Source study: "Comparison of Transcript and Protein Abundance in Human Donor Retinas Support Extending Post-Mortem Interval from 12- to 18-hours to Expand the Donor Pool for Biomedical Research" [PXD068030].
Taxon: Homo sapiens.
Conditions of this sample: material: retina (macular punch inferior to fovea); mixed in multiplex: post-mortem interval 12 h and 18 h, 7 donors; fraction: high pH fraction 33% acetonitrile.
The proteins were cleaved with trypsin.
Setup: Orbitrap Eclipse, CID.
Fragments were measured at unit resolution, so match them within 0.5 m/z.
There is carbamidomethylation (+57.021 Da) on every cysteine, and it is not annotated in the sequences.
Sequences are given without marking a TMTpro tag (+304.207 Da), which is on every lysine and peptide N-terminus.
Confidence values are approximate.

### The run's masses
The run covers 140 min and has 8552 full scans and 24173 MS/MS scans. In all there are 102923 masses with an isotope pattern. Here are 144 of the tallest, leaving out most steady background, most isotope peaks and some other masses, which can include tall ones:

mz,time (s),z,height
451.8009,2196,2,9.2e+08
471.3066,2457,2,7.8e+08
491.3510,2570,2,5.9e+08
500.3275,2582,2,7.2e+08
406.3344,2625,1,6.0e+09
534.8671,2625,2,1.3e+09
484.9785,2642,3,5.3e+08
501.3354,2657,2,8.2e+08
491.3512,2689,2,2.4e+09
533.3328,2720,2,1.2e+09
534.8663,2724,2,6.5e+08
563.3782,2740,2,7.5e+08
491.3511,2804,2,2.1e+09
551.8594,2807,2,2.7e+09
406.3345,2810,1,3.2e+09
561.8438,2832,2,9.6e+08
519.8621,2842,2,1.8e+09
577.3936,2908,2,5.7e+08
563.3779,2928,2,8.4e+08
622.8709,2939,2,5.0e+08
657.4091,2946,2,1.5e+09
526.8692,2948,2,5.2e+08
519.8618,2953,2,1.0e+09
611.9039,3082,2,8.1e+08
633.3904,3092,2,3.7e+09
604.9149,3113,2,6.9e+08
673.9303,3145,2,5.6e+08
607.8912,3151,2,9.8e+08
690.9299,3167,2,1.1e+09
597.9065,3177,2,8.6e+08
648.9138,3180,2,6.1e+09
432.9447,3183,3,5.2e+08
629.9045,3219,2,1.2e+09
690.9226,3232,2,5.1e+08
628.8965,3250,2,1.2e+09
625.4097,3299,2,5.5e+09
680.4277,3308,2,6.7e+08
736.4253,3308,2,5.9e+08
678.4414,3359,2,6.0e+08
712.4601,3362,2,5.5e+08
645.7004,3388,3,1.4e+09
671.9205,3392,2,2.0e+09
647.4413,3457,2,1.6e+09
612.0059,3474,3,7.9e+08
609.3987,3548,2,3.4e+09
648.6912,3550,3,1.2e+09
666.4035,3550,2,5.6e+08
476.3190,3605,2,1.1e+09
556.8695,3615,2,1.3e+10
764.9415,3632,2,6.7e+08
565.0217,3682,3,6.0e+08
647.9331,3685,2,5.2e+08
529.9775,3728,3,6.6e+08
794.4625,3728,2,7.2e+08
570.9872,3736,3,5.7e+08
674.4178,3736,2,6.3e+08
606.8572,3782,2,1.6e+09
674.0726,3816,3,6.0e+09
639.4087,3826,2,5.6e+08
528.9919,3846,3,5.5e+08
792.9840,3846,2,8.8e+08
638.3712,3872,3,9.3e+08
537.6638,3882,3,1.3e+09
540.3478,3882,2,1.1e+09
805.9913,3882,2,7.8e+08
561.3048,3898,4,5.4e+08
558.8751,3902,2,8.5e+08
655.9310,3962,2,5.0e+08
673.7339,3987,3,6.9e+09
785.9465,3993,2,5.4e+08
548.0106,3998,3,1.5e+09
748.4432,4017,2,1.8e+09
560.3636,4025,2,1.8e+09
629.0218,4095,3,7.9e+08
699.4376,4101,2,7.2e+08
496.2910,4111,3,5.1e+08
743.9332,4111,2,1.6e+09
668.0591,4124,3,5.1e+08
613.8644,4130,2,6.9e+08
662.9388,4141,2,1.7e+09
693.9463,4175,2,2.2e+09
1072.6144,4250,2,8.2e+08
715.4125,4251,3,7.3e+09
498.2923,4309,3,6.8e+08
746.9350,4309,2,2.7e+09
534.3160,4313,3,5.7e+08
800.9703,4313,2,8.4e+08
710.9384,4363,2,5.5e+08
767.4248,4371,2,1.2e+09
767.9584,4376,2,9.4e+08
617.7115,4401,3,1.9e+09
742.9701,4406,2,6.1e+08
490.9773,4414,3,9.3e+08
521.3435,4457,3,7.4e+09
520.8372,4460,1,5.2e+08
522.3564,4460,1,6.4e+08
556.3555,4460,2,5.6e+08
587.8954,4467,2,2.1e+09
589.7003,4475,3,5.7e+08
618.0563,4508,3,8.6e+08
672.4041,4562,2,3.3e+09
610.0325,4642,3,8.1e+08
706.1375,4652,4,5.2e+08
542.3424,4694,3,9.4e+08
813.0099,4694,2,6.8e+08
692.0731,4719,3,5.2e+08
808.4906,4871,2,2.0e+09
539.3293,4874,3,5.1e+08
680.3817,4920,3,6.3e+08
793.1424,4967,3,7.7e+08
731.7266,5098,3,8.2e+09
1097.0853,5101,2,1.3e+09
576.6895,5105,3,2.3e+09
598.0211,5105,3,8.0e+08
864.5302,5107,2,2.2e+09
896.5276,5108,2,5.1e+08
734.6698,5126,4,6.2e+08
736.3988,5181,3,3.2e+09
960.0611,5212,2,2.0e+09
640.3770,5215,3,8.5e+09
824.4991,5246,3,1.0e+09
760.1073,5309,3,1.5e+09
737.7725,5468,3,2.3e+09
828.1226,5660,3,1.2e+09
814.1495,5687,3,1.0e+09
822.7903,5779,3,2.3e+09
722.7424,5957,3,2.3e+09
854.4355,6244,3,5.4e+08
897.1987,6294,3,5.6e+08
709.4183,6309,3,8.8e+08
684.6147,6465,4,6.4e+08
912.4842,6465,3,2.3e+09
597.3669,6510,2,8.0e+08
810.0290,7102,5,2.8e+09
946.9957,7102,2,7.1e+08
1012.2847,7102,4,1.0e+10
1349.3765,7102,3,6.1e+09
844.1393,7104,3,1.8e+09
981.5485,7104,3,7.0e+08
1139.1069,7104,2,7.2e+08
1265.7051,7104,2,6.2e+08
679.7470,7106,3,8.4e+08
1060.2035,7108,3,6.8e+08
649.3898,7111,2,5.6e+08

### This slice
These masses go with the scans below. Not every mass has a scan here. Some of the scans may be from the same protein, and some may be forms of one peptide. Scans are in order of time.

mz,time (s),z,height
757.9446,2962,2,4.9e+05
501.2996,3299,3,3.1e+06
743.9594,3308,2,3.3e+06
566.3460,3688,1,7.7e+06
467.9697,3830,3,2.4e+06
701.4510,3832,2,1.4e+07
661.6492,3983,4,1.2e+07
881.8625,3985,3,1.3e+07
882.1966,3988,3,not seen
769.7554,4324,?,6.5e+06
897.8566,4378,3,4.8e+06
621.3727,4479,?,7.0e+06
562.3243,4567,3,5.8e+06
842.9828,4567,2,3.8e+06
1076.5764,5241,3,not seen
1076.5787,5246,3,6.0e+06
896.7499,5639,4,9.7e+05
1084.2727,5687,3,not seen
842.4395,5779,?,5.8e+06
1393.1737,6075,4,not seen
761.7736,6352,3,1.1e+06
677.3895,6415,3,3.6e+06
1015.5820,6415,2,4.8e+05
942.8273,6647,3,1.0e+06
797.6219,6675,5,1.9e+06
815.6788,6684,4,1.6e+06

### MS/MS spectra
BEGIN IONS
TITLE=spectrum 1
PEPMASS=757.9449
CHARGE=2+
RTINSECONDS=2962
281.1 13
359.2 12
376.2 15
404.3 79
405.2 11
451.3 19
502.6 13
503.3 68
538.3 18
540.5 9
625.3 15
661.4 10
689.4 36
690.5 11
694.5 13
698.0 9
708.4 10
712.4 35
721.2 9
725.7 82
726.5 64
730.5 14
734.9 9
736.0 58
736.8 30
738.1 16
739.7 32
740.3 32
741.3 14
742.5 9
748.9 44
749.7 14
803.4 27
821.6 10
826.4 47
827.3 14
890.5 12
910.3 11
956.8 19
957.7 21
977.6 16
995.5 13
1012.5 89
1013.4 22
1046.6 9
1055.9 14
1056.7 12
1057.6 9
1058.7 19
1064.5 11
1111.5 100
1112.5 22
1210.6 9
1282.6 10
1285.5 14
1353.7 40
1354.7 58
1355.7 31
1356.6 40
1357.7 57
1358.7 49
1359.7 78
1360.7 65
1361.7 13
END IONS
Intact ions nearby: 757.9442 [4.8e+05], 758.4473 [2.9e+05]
What each peak is: y7 = 1111.5, y6 = 1012.5, b1 = 404.3, b2 = 503.3, y5 = 826.4, prec-18^2 = 748.9, b3 = 689.4, y4 = 712.4, b4 = 803.4, y7 13C = 1112.5, y6 13C = 1013.4, y1 = 451.3, y2 = 538.3, b6 = 977.6, a1 = 376.2, y3 = 625.3, y5 13C = 827.3, b5 = 890.5, b3 13C = 690.5, b1 13C = 405.2, b7 = 1064.5, a3 = 661.4, b7-18 = 1046.6
Best hit: VVWNSSSK
Confidence: confident, 99%

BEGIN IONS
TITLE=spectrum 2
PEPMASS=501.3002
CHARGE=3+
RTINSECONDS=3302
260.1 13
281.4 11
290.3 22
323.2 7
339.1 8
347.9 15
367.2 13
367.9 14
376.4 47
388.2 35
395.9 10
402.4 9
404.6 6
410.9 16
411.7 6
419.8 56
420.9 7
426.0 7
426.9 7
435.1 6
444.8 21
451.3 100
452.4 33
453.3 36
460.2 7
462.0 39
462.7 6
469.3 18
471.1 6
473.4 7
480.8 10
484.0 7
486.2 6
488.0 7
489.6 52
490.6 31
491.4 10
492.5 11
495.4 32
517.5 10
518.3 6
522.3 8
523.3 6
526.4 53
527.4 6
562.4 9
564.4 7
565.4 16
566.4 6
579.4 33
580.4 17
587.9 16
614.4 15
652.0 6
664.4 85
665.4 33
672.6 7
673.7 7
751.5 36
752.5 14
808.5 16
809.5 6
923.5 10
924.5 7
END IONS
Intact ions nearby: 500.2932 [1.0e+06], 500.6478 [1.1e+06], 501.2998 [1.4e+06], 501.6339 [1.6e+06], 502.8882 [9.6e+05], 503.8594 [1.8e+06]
What each peak is: y1 = 451.3, b3 = 664.4, y5^2 = 419.8, y4^2 or b4^2 = 376.4, b6^2 = 462.0, y4 or b4 = 751.5, b6-18^2 = 453.3, y2 = 579.4, b3 13C = 665.4, prec-18^3 = 495.4, y2^2 = 290.3, y6^2 = 469.3, y5-18^2 = 410.9, b2 = 565.4, b5 = 808.5, y3^2 = 347.9, b4-18^2 or y4-18^2 = 367.2, b6 = 923.5, b7-18^2 or y7-17^2 = 517.5, b5-18^2 = 395.9, y2-17 = 562.4, b6 13C = 924.5, b2 13C = 566.4, b5 13C = 809.5
Best hit: FLVSGDQK
Confidence: confident, 99%

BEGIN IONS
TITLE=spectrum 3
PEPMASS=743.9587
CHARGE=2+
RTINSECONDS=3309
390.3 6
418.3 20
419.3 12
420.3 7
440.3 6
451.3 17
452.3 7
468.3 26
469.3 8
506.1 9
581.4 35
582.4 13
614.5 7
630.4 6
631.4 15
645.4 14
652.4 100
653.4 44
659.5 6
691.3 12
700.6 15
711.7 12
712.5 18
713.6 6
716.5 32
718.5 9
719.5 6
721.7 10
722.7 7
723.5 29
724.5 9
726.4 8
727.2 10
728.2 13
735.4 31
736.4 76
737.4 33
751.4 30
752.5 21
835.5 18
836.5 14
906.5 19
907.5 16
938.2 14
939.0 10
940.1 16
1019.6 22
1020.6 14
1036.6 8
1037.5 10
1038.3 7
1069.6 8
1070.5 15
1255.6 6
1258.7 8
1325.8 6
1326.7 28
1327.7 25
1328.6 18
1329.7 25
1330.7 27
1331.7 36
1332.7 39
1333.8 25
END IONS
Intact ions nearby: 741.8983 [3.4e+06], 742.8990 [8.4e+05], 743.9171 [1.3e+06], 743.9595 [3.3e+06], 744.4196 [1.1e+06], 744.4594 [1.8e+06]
What each peak is: b3 = 652.4, y4 = 736.4, b3 13C = 653.4, b2 = 581.4, y4 13C = 737.4, b4 = 751.4, a4 = 723.5, b1 = 468.3, y7 = 1019.6, y5^2 = 418.3, y6 = 906.5, y5 = 835.5, y1 = 451.3, y7 13C = 1020.6, b2 13C = 582.4, b7 = 1036.6, b1 13C = 469.3, y1 13C = 452.3, a1 = 440.3
Best hit: YLAVPTSK
Confidence: confident, 98%

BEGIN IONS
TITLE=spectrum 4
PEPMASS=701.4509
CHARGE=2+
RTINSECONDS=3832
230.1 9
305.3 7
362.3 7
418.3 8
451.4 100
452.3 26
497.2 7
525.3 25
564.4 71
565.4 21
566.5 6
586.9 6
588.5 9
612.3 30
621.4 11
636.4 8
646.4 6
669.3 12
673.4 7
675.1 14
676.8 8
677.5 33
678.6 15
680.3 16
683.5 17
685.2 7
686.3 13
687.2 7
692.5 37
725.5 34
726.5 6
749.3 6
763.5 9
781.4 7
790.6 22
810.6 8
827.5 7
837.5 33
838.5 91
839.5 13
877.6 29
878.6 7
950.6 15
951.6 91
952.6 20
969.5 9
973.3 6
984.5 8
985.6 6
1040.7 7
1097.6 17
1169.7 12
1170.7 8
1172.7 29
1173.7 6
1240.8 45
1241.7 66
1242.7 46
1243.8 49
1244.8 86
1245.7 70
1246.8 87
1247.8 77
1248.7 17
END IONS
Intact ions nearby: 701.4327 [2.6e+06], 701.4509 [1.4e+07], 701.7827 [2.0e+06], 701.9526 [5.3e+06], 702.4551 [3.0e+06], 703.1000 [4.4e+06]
What each peak is: y1 = 451.4, b5 = 838.5, b6 = 951.6, y2 = 564.4, prec-18^2 = 692.5, b4 = 725.5, y3 = 677.5, b3 = 612.3, y5 = 877.6, y1 13C = 452.3, b2 = 525.3, y4 = 790.6, y2 13C = 565.4, b6 13C = 952.6, y3 13C = 678.6, b5 13C = 839.5, b1 = 362.3, y5 13C = 878.6, a2 = 497.2, y6 = 1040.7, b4 13C = 726.5
Best hit: GYSLIIK
Confidence: confident, 99%

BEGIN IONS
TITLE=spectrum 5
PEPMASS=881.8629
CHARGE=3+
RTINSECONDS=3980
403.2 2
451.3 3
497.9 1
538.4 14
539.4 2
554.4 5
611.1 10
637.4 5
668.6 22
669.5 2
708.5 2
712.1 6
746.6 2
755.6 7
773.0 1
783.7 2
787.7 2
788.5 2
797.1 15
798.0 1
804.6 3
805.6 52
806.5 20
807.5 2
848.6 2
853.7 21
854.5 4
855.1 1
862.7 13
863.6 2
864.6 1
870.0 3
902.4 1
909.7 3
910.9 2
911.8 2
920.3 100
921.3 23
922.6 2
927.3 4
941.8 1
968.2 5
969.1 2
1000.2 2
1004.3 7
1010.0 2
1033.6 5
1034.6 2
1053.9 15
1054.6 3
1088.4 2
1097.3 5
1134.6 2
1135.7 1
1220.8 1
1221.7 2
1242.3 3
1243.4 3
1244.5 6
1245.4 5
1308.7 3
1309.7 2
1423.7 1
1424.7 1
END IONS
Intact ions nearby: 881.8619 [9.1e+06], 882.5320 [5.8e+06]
What each peak is: b12^2 = 920.3, y5 = 805.6, b7^2 = 668.6, b11-18^2 or a3 = 853.7, y5 13C = 806.5, b10-18^2 = 797.1, b15^2 = 1053.9, y2 = 538.4, b11^2 = 862.7, b6^2 = 611.1, b14^2 = 1004.3, b9^2 = 755.6, b8^2 = 712.1, y3 = 637.4, b16^2 = 1097.3, y7 = 1033.6, b5^2 = 554.4, y1 = 451.3, y10 = 1308.7, y2 13C = 539.4, y5-17 = 788.5, b9-18^2 = 746.6, y8 = 1134.6, y7 13C = 1034.6, y10 13C = 1309.7, y9 = 1221.7, y8 13C = 1135.7
Best hit: KGSLLIDSSTIDPAVSK
Confidence: confident, 99%

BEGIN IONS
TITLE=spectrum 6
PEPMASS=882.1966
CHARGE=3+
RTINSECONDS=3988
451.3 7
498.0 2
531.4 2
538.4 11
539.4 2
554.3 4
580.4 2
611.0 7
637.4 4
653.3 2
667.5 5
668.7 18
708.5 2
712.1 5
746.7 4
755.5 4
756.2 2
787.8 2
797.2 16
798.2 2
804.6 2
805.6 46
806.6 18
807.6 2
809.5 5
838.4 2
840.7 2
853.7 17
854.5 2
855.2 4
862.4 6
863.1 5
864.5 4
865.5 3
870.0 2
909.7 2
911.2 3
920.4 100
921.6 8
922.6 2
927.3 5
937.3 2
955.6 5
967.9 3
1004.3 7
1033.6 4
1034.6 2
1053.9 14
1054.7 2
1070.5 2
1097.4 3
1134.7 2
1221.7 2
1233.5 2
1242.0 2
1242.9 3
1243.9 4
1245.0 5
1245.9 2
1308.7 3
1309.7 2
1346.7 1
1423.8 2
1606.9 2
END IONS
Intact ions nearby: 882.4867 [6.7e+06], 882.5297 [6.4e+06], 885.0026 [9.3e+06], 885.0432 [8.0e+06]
What each peak is: b12^2 = 920.4, y5 = 805.6, b7^2 = 668.7, y5 13C = 806.6, b11-18^2 or a3 = 853.7, b10-18^2 = 797.2, b15^2 = 1053.9, y2 = 538.4, b6^2 = 611.0, b14^2 = 1004.3, y1 = 451.3, b11^2 = 862.4, b8^2 = 712.1, y7 = 1033.6, b3-17 = 864.5, y3 = 637.4, b9^2 = 755.5, b5^2 = 554.3, b9-18^2 = 746.7, b12-18^2 = 911.2, b16^2 = 1097.4, y10 = 1308.7, b3-17 13C = 865.5, y2 13C = 539.4, y7 13C = 1034.6, y8 = 1134.7, y4 = 708.5, y11 = 1423.8, y10 13C = 1309.7, y9 = 1221.7
Best hit: KGSLLIDSSTIDPAVSK selected as M+1
Confidence: confident, 99%

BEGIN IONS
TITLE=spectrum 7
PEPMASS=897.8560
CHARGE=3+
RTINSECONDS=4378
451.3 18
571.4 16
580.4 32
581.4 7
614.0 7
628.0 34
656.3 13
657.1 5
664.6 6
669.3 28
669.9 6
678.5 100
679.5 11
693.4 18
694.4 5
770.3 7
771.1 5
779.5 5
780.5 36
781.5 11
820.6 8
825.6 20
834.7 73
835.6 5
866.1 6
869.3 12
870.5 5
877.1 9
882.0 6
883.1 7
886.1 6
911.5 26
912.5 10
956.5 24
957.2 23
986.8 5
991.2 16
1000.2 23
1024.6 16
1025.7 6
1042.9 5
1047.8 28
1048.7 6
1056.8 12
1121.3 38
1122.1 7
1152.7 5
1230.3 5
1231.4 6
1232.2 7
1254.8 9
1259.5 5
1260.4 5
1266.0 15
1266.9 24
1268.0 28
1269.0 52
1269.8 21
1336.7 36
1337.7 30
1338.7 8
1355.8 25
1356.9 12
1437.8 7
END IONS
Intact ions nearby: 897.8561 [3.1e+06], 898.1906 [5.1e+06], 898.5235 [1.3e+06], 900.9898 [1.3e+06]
What each peak is: b6^2 = 678.5, b9^2 = 834.7, b14^2 = 1121.3, y9 = 1336.7, y4 = 780.5, b5^2 = 628.0, y2 = 580.4, y9 13C = 1337.7, b13-18^2 = 1047.8, y9^2 = 669.3, y5 = 911.5, b6 = 1355.8, b11^2 = 956.5, b12^2 = 1000.2, b9-18^2 = 825.6, y1 = 451.3, y3 = 693.4, b4^2 = 571.4, b12-18^2 = 991.2, y6 = 1024.6, b6 13C = 1356.9, b13^2 = 1056.8, y4 13C = 781.5, y5 13C = 912.5, b5 = 1254.8, y10 = 1437.8, y2 13C = 581.4, y6 13C = 1025.7, b10-18^2 = 882.0, y3 13C = 694.4, y7 = 1152.7
Best hit: FKEQLTPSQIMSLEK
Confidence: confident, 99%

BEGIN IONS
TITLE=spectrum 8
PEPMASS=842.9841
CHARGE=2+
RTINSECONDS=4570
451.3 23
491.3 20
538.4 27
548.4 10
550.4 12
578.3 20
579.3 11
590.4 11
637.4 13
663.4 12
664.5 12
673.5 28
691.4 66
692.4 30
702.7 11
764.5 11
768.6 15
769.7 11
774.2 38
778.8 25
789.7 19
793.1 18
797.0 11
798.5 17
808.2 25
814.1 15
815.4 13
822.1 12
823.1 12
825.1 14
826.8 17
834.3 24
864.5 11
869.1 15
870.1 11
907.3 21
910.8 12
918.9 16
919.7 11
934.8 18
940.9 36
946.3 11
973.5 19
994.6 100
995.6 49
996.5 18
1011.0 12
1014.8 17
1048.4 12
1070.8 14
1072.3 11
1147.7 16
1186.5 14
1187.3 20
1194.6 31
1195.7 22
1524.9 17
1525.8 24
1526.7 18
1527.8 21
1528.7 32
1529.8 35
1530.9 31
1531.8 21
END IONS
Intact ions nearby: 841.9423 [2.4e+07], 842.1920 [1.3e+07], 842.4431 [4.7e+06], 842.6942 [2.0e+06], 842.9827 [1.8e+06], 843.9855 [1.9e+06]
What each peak is: y6 = 994.6, b3 = 691.4, y6 13C = 995.6, y8 = 1194.6, b3 13C = 692.4, b3-18 = 673.5, y2 = 538.4, prec-18^2 = 834.3, y1 = 451.3, y8 13C = 1195.7, b2 = 578.3, b1 = 491.3, b7 = 1147.7, y4 = 768.6, y3 = 637.4, a3 = 663.4, b6 = 1048.4, a2 = 550.4
Best hit: WSLPEMVSK
Confidence: confident, 99%

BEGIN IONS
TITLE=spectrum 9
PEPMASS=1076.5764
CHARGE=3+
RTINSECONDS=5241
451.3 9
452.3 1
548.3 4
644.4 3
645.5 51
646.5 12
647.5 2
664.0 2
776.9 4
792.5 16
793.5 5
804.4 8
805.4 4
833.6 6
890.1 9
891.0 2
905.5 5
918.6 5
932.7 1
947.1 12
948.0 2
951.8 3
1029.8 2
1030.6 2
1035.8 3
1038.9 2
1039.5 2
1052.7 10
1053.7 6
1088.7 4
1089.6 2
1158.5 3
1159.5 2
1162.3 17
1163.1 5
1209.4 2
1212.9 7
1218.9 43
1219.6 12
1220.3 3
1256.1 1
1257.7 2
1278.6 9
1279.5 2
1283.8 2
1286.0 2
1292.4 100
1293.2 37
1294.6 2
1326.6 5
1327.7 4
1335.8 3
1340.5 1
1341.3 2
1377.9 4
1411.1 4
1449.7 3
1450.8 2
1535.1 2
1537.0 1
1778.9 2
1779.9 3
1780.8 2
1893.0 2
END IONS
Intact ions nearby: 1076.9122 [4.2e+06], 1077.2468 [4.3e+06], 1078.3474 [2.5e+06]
What each peak is: b21^2 = 1292.4, y3 = 645.5, b20^2 = 1218.9, b19^2 = 1162.3, y4 = 792.5, b15^2 = 947.1, y3 13C = 646.5, y6 = 1052.7, y1 = 451.3, b13^2 = 890.1, b4 = 804.4, y20^2 = 1212.9, b12^2 = 833.6, y6 13C = 1053.7, b14^2 = 918.6, b9 = 1326.6, y5 = 905.5, y4 13C = 793.5, b11^2 = 776.9, b18^2 = 1088.7, y2 = 548.3, b9 13C = 1327.7, b4 13C = 805.4, b7 = 1158.5, b3 = 644.4, y17^2 = 1035.8, y11 = 1449.7, y15^2 = 951.8, y9 = 1335.8, b13 = 1778.9, b17^2 = 1038.9, y11 13C = 1450.8, b15 = 1893.0, b7 13C = 1159.5, y1 13C = 452.3
Best hit: THTCPPCPAPELLGGPSVFLFPPK
Confidence: confident, 99%

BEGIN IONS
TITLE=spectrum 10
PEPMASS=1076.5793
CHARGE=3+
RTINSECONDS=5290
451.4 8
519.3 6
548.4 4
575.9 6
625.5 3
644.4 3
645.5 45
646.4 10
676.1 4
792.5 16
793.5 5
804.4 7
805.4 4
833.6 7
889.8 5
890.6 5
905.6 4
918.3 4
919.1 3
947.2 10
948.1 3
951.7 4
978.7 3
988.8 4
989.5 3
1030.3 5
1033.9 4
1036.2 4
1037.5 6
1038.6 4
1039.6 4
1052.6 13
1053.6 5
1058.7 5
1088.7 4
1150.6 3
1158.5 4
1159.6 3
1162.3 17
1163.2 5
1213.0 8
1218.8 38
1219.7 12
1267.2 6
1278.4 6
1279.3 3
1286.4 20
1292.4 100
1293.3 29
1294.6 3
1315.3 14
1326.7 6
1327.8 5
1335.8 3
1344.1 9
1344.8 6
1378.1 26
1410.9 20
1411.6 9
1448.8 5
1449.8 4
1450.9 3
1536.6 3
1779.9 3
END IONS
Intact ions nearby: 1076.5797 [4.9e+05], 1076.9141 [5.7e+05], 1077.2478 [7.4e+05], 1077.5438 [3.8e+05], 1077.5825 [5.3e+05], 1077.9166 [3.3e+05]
The same precursor as scan 9. Shared peaks include scan 9's y2, y3, y4, y5, y6, y9, y15^2 and y20^2.
What each peak is: b21^2 = 1292.4, y3 = 645.5, b20^2 = 1218.8, b19^2 = 1162.3, y4 = 792.5, y6 = 1052.6, b15^2 = 947.2, y3 13C = 646.4, y23^2 = 1411.6, y1 = 451.4, y20^2 = 1213.0, b4 = 804.4, b12^2 = 833.6, b9 = 1326.7, y4 13C = 793.5, b9 13C = 1327.8, y6 13C = 1053.6, y15^2 = 951.7, y2 = 548.4, y5 = 905.6, b7 = 1158.5, b18^2 = 1088.7, b4 13C = 805.4, b3 = 644.4, y9 = 1335.8, b7 13C = 1159.6
Best hit: THTCPPCPAPELLGGPSVFLFPPK
Confidence: confident, 99%

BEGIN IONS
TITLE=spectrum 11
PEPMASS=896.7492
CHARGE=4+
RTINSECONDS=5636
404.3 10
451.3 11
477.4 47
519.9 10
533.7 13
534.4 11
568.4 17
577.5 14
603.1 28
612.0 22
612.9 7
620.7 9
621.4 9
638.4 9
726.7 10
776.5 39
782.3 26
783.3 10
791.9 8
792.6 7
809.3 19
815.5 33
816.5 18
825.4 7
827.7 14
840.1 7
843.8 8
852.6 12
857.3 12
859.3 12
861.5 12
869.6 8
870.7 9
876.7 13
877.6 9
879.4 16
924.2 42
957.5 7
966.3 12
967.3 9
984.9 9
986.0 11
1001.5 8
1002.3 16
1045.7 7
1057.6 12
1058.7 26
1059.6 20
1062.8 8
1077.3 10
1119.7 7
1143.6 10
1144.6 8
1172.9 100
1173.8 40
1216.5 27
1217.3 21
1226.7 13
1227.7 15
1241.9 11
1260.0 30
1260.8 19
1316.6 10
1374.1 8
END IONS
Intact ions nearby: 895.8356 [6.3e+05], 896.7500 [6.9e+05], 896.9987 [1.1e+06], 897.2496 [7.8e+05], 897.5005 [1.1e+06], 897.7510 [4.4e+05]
What each peak is: y19^2 = 1172.9, b6^2 = 477.4, b21^3 = 924.2, y7 = 815.5, y21^2 = 1260.0, y20^2 = 1216.5, y19^3 = 782.3, y7 13C = 816.5, b8^2 = 577.5, b13^2 = 827.7, b7^2 = 533.7, y15^2 = 966.3, y22^2 = 1316.6, b1 = 404.3, b18^2 = 1077.3, b11^2 = 726.7, b16^2 = 984.9, b3 = 638.4, y16^2 = 1001.5, y23^2 = 1374.1, b12^2 = 791.9
Best hit: VPHSLDLSSPNMANTVNAALKPLETLSR
Confidence: fairly confident, 90%

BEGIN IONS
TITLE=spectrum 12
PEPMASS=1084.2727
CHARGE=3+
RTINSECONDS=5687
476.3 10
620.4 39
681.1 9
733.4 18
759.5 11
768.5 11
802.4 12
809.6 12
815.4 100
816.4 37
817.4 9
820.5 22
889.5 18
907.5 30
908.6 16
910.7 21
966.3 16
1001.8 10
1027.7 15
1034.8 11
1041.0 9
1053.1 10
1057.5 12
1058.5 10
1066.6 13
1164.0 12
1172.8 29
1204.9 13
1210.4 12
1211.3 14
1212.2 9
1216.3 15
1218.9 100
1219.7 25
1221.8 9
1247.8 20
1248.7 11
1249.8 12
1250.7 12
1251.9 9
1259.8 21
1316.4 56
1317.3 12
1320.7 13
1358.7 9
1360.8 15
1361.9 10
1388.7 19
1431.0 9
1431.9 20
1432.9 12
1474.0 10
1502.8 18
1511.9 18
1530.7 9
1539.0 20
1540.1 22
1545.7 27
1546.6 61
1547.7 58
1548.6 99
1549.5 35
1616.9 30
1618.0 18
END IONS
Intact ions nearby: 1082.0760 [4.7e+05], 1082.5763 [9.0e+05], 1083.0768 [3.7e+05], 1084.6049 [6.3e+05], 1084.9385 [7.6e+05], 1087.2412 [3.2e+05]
Compared with scan 11, the neutral mass is about 333.17 Da lighter. Shared peaks include scan 11's y7, y15^2, y16^2, y19^2, y20^2, y21^2 and y22^2. Moved by the same mass, divided by the ion's charge: that scan's b18^2 to 910.7 (b15^2 here).
What each peak is: y7 = 815.4, b18^2 = 1218.9, y22^2 = 1316.4, b3 = 620.4, y7 13C = 816.4, y12 = 1616.9, b6 = 907.5, y19^2 = 1172.8, b5 = 820.5, b15^2 = 910.7, y21^2 = 1259.8, y10 = 1431.9, y8 = 1247.8, b24^2 = 1539.0, b21^2 = 1388.7, b4 = 733.4, y12 13C = 1618.0, b6-18 = 889.5, y15^2 = 966.3, b6 13C = 908.6, y9 = 1360.8, y20^2 = 1216.3, b10 = 1320.7, b9 = 1249.8, y10 13C = 1432.9, b5-18 = 802.4, y8 13C = 1248.7, b12-18^2 = 759.5, b12^2 = 768.5, y9 13C = 1361.9, y16^2 = 1001.8, y4 = 476.3, y9^2 = 681.1
Best hit: SLDLSSPNMANTVNAALKPLETLSR
Confidence: confident, 99%

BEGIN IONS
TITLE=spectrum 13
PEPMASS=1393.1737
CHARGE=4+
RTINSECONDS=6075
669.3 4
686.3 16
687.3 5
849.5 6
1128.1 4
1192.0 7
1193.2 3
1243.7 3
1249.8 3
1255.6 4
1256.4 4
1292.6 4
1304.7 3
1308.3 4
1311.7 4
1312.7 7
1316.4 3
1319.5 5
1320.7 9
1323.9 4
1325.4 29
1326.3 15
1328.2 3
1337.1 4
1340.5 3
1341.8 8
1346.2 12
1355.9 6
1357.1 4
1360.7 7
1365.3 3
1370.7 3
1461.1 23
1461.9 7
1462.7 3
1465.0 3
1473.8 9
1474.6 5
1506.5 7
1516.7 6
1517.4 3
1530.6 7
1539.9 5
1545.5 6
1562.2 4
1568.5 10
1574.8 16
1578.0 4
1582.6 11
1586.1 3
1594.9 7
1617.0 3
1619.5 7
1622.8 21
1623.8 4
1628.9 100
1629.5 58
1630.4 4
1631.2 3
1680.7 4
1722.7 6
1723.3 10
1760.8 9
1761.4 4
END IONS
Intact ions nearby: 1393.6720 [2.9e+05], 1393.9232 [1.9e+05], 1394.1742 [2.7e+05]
What each peak is: no ion series assigned
Best hit: no confident match

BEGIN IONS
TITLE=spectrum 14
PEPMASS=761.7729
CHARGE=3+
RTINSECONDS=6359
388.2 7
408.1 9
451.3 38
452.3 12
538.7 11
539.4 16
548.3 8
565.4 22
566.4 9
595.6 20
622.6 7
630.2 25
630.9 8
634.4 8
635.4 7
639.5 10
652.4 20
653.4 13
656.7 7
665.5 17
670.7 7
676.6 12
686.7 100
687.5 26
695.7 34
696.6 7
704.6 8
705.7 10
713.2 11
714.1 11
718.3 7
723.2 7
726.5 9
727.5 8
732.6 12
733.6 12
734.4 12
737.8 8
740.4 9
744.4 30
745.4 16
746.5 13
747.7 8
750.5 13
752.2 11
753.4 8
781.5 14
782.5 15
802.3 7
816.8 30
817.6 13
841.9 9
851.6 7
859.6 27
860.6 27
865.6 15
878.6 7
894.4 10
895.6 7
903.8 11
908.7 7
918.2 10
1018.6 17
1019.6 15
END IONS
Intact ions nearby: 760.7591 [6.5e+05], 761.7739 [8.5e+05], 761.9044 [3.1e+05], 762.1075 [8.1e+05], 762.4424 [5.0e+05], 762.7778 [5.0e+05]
What each peak is: b10-18^2 = 686.7, y1 = 451.3, b10^2 = 695.7, b12^2 = 816.8, y2 = 565.4, b8^2 or y8-18^2 = 595.6, y3 = 652.4, y4 = 781.5, y1 13C = 452.3, b11^2 = 752.2, y5 = 894.4, y2-17 or y7^2 = 548.3, y3-18 = 634.4, y5 13C = 895.6
Best hit: SSDLQQILSLLESNK
Confidence: fairly confident, 90%

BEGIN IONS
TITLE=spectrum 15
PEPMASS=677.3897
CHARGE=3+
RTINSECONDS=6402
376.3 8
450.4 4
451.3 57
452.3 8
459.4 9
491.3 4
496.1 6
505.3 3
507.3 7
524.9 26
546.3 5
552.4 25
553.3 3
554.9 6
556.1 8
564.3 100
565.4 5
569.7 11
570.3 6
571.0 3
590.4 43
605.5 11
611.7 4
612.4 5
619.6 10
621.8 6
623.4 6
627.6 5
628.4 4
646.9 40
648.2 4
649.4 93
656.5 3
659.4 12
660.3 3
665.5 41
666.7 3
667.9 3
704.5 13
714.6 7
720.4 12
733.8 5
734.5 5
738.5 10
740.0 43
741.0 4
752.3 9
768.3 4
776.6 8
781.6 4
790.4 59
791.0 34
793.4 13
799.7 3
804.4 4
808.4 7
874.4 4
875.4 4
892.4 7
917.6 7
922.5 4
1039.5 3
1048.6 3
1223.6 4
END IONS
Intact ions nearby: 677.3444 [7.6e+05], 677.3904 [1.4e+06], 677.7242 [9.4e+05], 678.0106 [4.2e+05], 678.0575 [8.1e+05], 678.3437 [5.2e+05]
What each peak is: a3 = 564.3, b12^2 = 790.4, y1 = 451.3, b8^2 = 590.4, b11^2 = 740.0, b9^2 = 646.9, b7^2 = 524.9, y2 = 552.4, b10^2 = 704.5, y4-18 or y10^2 = 720.4, y3-18 or y8-17^2 = 605.5, y4 = 738.5, b6^2 or b2-18 = 459.4, a5 = 776.6, y1 13C = 452.3, b6 = 917.6, y3 = 623.4, b5 = 804.4, y2 13C = 553.3, b7 = 1048.6
Best hit: TADVIIMMLDATK
Confidence: confident, 99%

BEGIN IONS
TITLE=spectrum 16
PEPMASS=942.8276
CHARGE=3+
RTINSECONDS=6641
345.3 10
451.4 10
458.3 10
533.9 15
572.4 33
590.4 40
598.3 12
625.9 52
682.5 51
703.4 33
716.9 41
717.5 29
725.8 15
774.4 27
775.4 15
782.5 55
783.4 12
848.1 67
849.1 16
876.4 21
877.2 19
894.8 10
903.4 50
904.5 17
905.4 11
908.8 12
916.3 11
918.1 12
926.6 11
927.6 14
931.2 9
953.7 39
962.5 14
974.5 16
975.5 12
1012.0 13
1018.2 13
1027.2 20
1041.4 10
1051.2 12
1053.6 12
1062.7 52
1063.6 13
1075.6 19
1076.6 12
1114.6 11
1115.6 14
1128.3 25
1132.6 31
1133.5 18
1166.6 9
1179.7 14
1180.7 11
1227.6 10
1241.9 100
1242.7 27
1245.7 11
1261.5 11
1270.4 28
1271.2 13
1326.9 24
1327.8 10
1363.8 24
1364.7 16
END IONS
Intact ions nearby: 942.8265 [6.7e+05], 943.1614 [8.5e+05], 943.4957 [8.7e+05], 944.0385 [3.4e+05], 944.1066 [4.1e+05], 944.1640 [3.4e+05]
What each peak is: b20^2 = 1241.9, b12^2 = 848.1, b11-18^2 = 782.5, b17^2 = 1062.7, b8^2 = 625.9, b9^2 = 682.5, y8 = 903.4, b7^2 = 590.4, b15-18^2 = 953.7, y5 = 572.4, y6 = 703.4, y11 = 1132.6, b21^2 = 1270.4, y7 = 774.4, b18^2 = 1128.3, b22^2 = 1326.9, b9 = 1363.8, b16^2 = 1027.2, y10 = 1075.6, y11 13C = 1133.5, y8 13C = 904.5, y9 = 974.5, b9 13C = 1364.7, y7 13C = 775.4, b7 = 1179.7, b15^2 = 962.5, y11-17 = 1115.6, b16-18^2 = 1018.2, y9 13C = 975.5, b17-18^2 = 1053.6, y10 13C = 1076.6, b14-18^2 = 918.1, y11-18 = 1114.6, y12 = 1245.7, b7 13C = 1180.7, y12-18 = 1227.6, y4 = 458.3, y3 = 345.3
Best hit: ICNNM(+15.99)LLAISMIGTAEAMNLGIR
Confidence: confident, 99%

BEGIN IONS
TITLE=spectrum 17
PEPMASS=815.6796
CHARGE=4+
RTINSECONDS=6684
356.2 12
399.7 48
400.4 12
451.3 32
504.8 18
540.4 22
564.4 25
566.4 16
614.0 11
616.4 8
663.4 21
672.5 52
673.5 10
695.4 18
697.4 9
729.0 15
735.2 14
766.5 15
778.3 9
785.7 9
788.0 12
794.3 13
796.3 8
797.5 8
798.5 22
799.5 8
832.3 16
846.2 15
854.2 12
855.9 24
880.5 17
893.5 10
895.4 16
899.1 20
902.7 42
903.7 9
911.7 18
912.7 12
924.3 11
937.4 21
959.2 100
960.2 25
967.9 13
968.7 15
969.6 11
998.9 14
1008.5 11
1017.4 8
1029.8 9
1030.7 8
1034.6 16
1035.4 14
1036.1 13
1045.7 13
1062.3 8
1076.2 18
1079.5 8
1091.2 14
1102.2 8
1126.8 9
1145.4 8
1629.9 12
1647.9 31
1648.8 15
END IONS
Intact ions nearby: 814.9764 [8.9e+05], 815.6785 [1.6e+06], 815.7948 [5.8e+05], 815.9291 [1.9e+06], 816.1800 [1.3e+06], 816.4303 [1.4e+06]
What each peak is: b14^2 = 959.2, y9^2 = 672.5, b13^2 = 902.7, y1 = 451.3, y13^2 = 911.7, y6^2 or b6^2 = 504.8, b16^2 = 1076.2, y3 = 695.4, y5 = 880.5, y2 = 566.4, b5 = 895.4, y4 = 766.5, y10^2 = 729.0, b12^2 = 846.2, y16^2 = 1091.2, y14^2 = 967.9, y12^2 = 854.2, y6 or b6 = 1008.5, b8^2 = 614.0, b4-18 = 778.3, y17^2 or b17^2 = 1126.8, y11^2 = 785.7, b7 = 1079.5, b4 = 796.3, y15^2 = 1017.4
Best hit: EDCSVLAFVLDHLLPHTQNAEDK
Confidence: confident, 99%

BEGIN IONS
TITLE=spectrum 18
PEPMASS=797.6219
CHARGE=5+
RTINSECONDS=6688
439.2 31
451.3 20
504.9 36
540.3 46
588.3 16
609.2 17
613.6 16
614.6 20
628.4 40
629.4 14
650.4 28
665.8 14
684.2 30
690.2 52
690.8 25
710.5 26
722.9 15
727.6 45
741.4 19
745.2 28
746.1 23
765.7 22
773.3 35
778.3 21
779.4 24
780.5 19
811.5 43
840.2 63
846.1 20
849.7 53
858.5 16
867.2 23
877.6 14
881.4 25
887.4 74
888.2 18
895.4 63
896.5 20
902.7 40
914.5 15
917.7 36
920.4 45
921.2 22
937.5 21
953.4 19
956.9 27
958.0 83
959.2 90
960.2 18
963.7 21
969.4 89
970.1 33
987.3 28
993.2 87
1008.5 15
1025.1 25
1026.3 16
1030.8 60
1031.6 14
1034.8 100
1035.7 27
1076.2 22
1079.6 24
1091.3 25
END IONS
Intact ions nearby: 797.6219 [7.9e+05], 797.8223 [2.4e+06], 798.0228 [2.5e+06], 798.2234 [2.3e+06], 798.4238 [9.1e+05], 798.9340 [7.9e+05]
Relative to scan 17, the neutral mass is about 724.38 Da heavier. The peaks in common include scan 17's b5, b7, b12^2, b13^2, b14^2 and b16^2. Shifted by that mass, divided by the ion's charge: scan 17's y9^2 to 1034.8 (y16^2 here), y10^2 to 1091.3 (y17^2 here).
What each peak is: y16^2 = 1034.8, b14^2 = 959.2, y23^3 = 969.4, y24^3 = 993.2, y21^3 = 887.4, b5 = 895.4, y25^3 = 1030.8, y20^3 = 849.7, y16^3 = 690.2, y22^3 = 920.4, y19^3 = 811.5, b13^2 = 902.7, y6 = 628.4, y14^2 = 917.7, y17^2 = 1091.3, b7 = 1079.6, b16^2 = 1076.2, b4-18 = 778.3, b5 13C = 896.5, b12^2 = 846.1, b6 = 1008.5, y6 13C = 629.4
Best hit: EDCSVLAFVLDHLLPHTQNAEDKDTPALAR
Confidence: confident, 99%

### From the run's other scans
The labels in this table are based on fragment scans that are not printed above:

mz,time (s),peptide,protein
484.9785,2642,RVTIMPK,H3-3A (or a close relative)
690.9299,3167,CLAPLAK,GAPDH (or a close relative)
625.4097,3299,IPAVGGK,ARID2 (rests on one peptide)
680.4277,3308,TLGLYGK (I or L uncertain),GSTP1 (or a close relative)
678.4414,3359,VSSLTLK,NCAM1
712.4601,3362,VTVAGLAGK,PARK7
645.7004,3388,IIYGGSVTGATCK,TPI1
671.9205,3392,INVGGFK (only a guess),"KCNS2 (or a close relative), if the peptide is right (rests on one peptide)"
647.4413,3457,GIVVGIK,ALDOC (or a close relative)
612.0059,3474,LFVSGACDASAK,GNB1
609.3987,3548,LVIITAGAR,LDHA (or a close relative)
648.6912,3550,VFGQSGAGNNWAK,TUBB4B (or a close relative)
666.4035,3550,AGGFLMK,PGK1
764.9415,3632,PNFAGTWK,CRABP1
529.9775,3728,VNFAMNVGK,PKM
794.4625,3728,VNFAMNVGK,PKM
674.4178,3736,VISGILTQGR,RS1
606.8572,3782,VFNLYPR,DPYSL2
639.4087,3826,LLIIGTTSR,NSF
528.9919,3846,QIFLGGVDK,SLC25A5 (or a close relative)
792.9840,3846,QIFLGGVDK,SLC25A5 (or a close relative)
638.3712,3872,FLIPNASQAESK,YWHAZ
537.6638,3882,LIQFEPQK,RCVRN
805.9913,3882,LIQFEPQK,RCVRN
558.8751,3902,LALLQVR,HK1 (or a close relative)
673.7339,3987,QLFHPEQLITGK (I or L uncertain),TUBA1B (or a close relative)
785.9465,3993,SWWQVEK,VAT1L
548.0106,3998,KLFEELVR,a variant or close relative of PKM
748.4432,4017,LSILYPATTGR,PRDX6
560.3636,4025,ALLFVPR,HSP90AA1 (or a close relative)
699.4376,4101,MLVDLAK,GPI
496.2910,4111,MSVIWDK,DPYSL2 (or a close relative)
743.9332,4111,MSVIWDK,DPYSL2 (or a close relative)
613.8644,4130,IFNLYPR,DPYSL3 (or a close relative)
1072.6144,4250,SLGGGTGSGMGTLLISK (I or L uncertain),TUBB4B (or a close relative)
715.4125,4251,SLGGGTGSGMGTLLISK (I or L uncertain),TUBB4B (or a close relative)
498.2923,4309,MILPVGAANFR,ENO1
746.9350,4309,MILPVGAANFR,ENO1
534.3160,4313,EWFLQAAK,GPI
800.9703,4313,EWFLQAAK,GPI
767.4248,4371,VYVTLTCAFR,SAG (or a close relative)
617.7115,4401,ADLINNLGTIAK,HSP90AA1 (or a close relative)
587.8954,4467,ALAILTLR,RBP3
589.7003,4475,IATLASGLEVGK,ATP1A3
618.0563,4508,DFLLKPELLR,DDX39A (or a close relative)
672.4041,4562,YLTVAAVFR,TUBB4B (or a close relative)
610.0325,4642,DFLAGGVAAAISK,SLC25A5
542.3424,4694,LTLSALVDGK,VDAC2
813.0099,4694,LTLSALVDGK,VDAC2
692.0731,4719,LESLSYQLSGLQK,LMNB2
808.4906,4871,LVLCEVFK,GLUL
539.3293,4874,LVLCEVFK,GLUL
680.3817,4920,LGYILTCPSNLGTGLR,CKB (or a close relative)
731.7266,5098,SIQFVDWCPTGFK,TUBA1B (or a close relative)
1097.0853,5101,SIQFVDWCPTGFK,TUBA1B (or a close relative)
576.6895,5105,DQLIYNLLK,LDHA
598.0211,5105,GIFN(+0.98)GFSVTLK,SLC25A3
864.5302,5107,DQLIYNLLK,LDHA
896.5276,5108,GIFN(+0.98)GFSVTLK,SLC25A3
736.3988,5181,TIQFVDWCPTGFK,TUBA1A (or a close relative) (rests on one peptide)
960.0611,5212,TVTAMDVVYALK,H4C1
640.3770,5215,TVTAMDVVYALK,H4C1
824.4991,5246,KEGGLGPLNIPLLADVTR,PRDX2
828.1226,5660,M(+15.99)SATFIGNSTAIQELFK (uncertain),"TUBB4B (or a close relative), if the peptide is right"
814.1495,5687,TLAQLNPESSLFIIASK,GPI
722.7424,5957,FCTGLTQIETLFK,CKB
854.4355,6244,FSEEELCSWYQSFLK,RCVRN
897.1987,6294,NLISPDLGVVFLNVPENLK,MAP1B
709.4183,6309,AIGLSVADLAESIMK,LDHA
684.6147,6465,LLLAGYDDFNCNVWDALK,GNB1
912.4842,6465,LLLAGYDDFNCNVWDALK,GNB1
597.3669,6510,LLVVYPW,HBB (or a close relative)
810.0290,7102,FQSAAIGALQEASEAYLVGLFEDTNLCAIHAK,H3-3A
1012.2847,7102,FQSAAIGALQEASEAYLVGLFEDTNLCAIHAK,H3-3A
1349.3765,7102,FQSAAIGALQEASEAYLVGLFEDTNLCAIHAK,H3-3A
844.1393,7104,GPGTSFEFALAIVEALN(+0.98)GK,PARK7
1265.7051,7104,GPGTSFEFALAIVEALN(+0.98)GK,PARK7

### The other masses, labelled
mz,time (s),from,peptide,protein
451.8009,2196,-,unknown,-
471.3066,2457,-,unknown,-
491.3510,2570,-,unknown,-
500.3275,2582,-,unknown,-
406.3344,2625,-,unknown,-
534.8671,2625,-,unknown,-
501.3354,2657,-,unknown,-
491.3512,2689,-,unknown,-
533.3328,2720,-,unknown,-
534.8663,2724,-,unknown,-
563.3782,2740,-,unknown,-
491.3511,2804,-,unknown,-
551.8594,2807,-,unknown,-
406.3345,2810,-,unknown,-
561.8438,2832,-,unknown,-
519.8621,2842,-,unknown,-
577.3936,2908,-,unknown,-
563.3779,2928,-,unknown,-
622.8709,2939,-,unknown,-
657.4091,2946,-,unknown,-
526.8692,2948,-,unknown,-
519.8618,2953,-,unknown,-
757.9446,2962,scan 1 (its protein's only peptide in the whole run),VVWNSSSK,ZMYND8 (rests on one peptide)
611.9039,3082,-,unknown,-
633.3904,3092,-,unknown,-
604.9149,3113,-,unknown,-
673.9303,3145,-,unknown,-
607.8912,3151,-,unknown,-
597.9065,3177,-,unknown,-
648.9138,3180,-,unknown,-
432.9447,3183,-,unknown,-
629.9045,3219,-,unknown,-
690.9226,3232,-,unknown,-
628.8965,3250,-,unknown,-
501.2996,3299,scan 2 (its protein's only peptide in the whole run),FLVSGDQK,SLC43A2 (rests on one peptide)
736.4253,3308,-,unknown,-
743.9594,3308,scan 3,YLAVPTSK,FLT1
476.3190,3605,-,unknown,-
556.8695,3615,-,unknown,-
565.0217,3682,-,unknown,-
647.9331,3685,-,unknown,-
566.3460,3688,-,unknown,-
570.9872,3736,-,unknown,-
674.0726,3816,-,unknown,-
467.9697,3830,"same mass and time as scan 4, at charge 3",GYSLIIK,FLT1
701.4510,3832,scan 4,GYSLIIK,FLT1
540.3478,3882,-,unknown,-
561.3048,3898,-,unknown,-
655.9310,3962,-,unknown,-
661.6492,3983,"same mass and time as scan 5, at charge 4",KGSLLIDSSTIDPAVSK,HIBADH
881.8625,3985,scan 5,KGSLLIDSSTIDPAVSK,HIBADH
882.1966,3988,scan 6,KGSLLIDSSTIDPAVSK selected as M+1,HIBADH
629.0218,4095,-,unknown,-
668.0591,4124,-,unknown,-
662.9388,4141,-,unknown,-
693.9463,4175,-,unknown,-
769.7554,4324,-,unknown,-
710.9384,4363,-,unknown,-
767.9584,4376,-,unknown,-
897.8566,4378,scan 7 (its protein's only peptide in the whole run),FKEQLTPSQIMSLEK,TFAM (rests on one peptide)
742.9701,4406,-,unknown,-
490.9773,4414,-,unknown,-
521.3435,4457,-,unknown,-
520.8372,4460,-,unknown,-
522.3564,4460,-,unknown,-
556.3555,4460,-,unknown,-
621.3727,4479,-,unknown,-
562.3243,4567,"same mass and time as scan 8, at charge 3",WSLPEMVSK,FLT1
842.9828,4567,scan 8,WSLPEMVSK,FLT1
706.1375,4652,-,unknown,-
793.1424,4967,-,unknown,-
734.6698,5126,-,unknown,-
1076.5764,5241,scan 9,THTCPPCPAPELLGGPSVFLFPPK,Immunoglobulin gamma-1 heavy chain (P0DOX5) (or a close relative)
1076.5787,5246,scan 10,THTCPPCPAPELLGGPSVFLFPPK,Immunoglobulin gamma-1 heavy chain (P0DOX5) (or a close relative)
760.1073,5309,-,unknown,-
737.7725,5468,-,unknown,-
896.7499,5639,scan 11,VPHSLDLSSPNMANTVNAALKPLETLSR,HUWE1
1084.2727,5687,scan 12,SLDLSSPNMANTVNAALKPLETLSR,HUWE1
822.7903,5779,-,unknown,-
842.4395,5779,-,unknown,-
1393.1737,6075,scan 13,unknown,-
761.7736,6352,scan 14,SSDLQQILSLLESNK,SLC3A2
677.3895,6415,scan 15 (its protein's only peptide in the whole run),TADVIIMMLDATK,DRG2 (rests on one peptide)
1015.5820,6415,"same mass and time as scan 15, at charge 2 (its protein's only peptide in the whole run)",TADVIIMMLDATK,DRG2 (rests on one peptide)
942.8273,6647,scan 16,ICNNM(+15.99)LLAISMIGTAEAMNLGIR,HIBADH
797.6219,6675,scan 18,EDCSVLAFVLDHLLPHTQNAEDKDTPALAR,HUWE1
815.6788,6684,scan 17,EDCSVLAFVLDHLLPHTQNAEDK,HUWE1
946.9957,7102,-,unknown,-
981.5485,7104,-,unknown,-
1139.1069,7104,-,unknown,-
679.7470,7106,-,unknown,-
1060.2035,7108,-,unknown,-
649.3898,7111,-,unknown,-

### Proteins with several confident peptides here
- Scans 3, 4 and 8: 3 peptides of Vascular endothelial growth factor receptor 1 (FLT1, P17948). These scans cover residues 61-69, 109-116 and 387-393 of its 1338 residues.
- Scans 5, 6 and 16: 2 peptides of 3-hydroxyisobutyrate dehydrogenase, mitochondrial (HIBADH, P31937). These scans cover residues 125-141 and 210-232 of its 336 residues.
- Scans 11, 12, 17 and 18: 4 peptides of E3 ubiquitin-protein ligase HUWE1 (HUWE1, Q7Z6Z7). These scans cover residues 2104-2133 and 2228-2255 of its 4374 residues.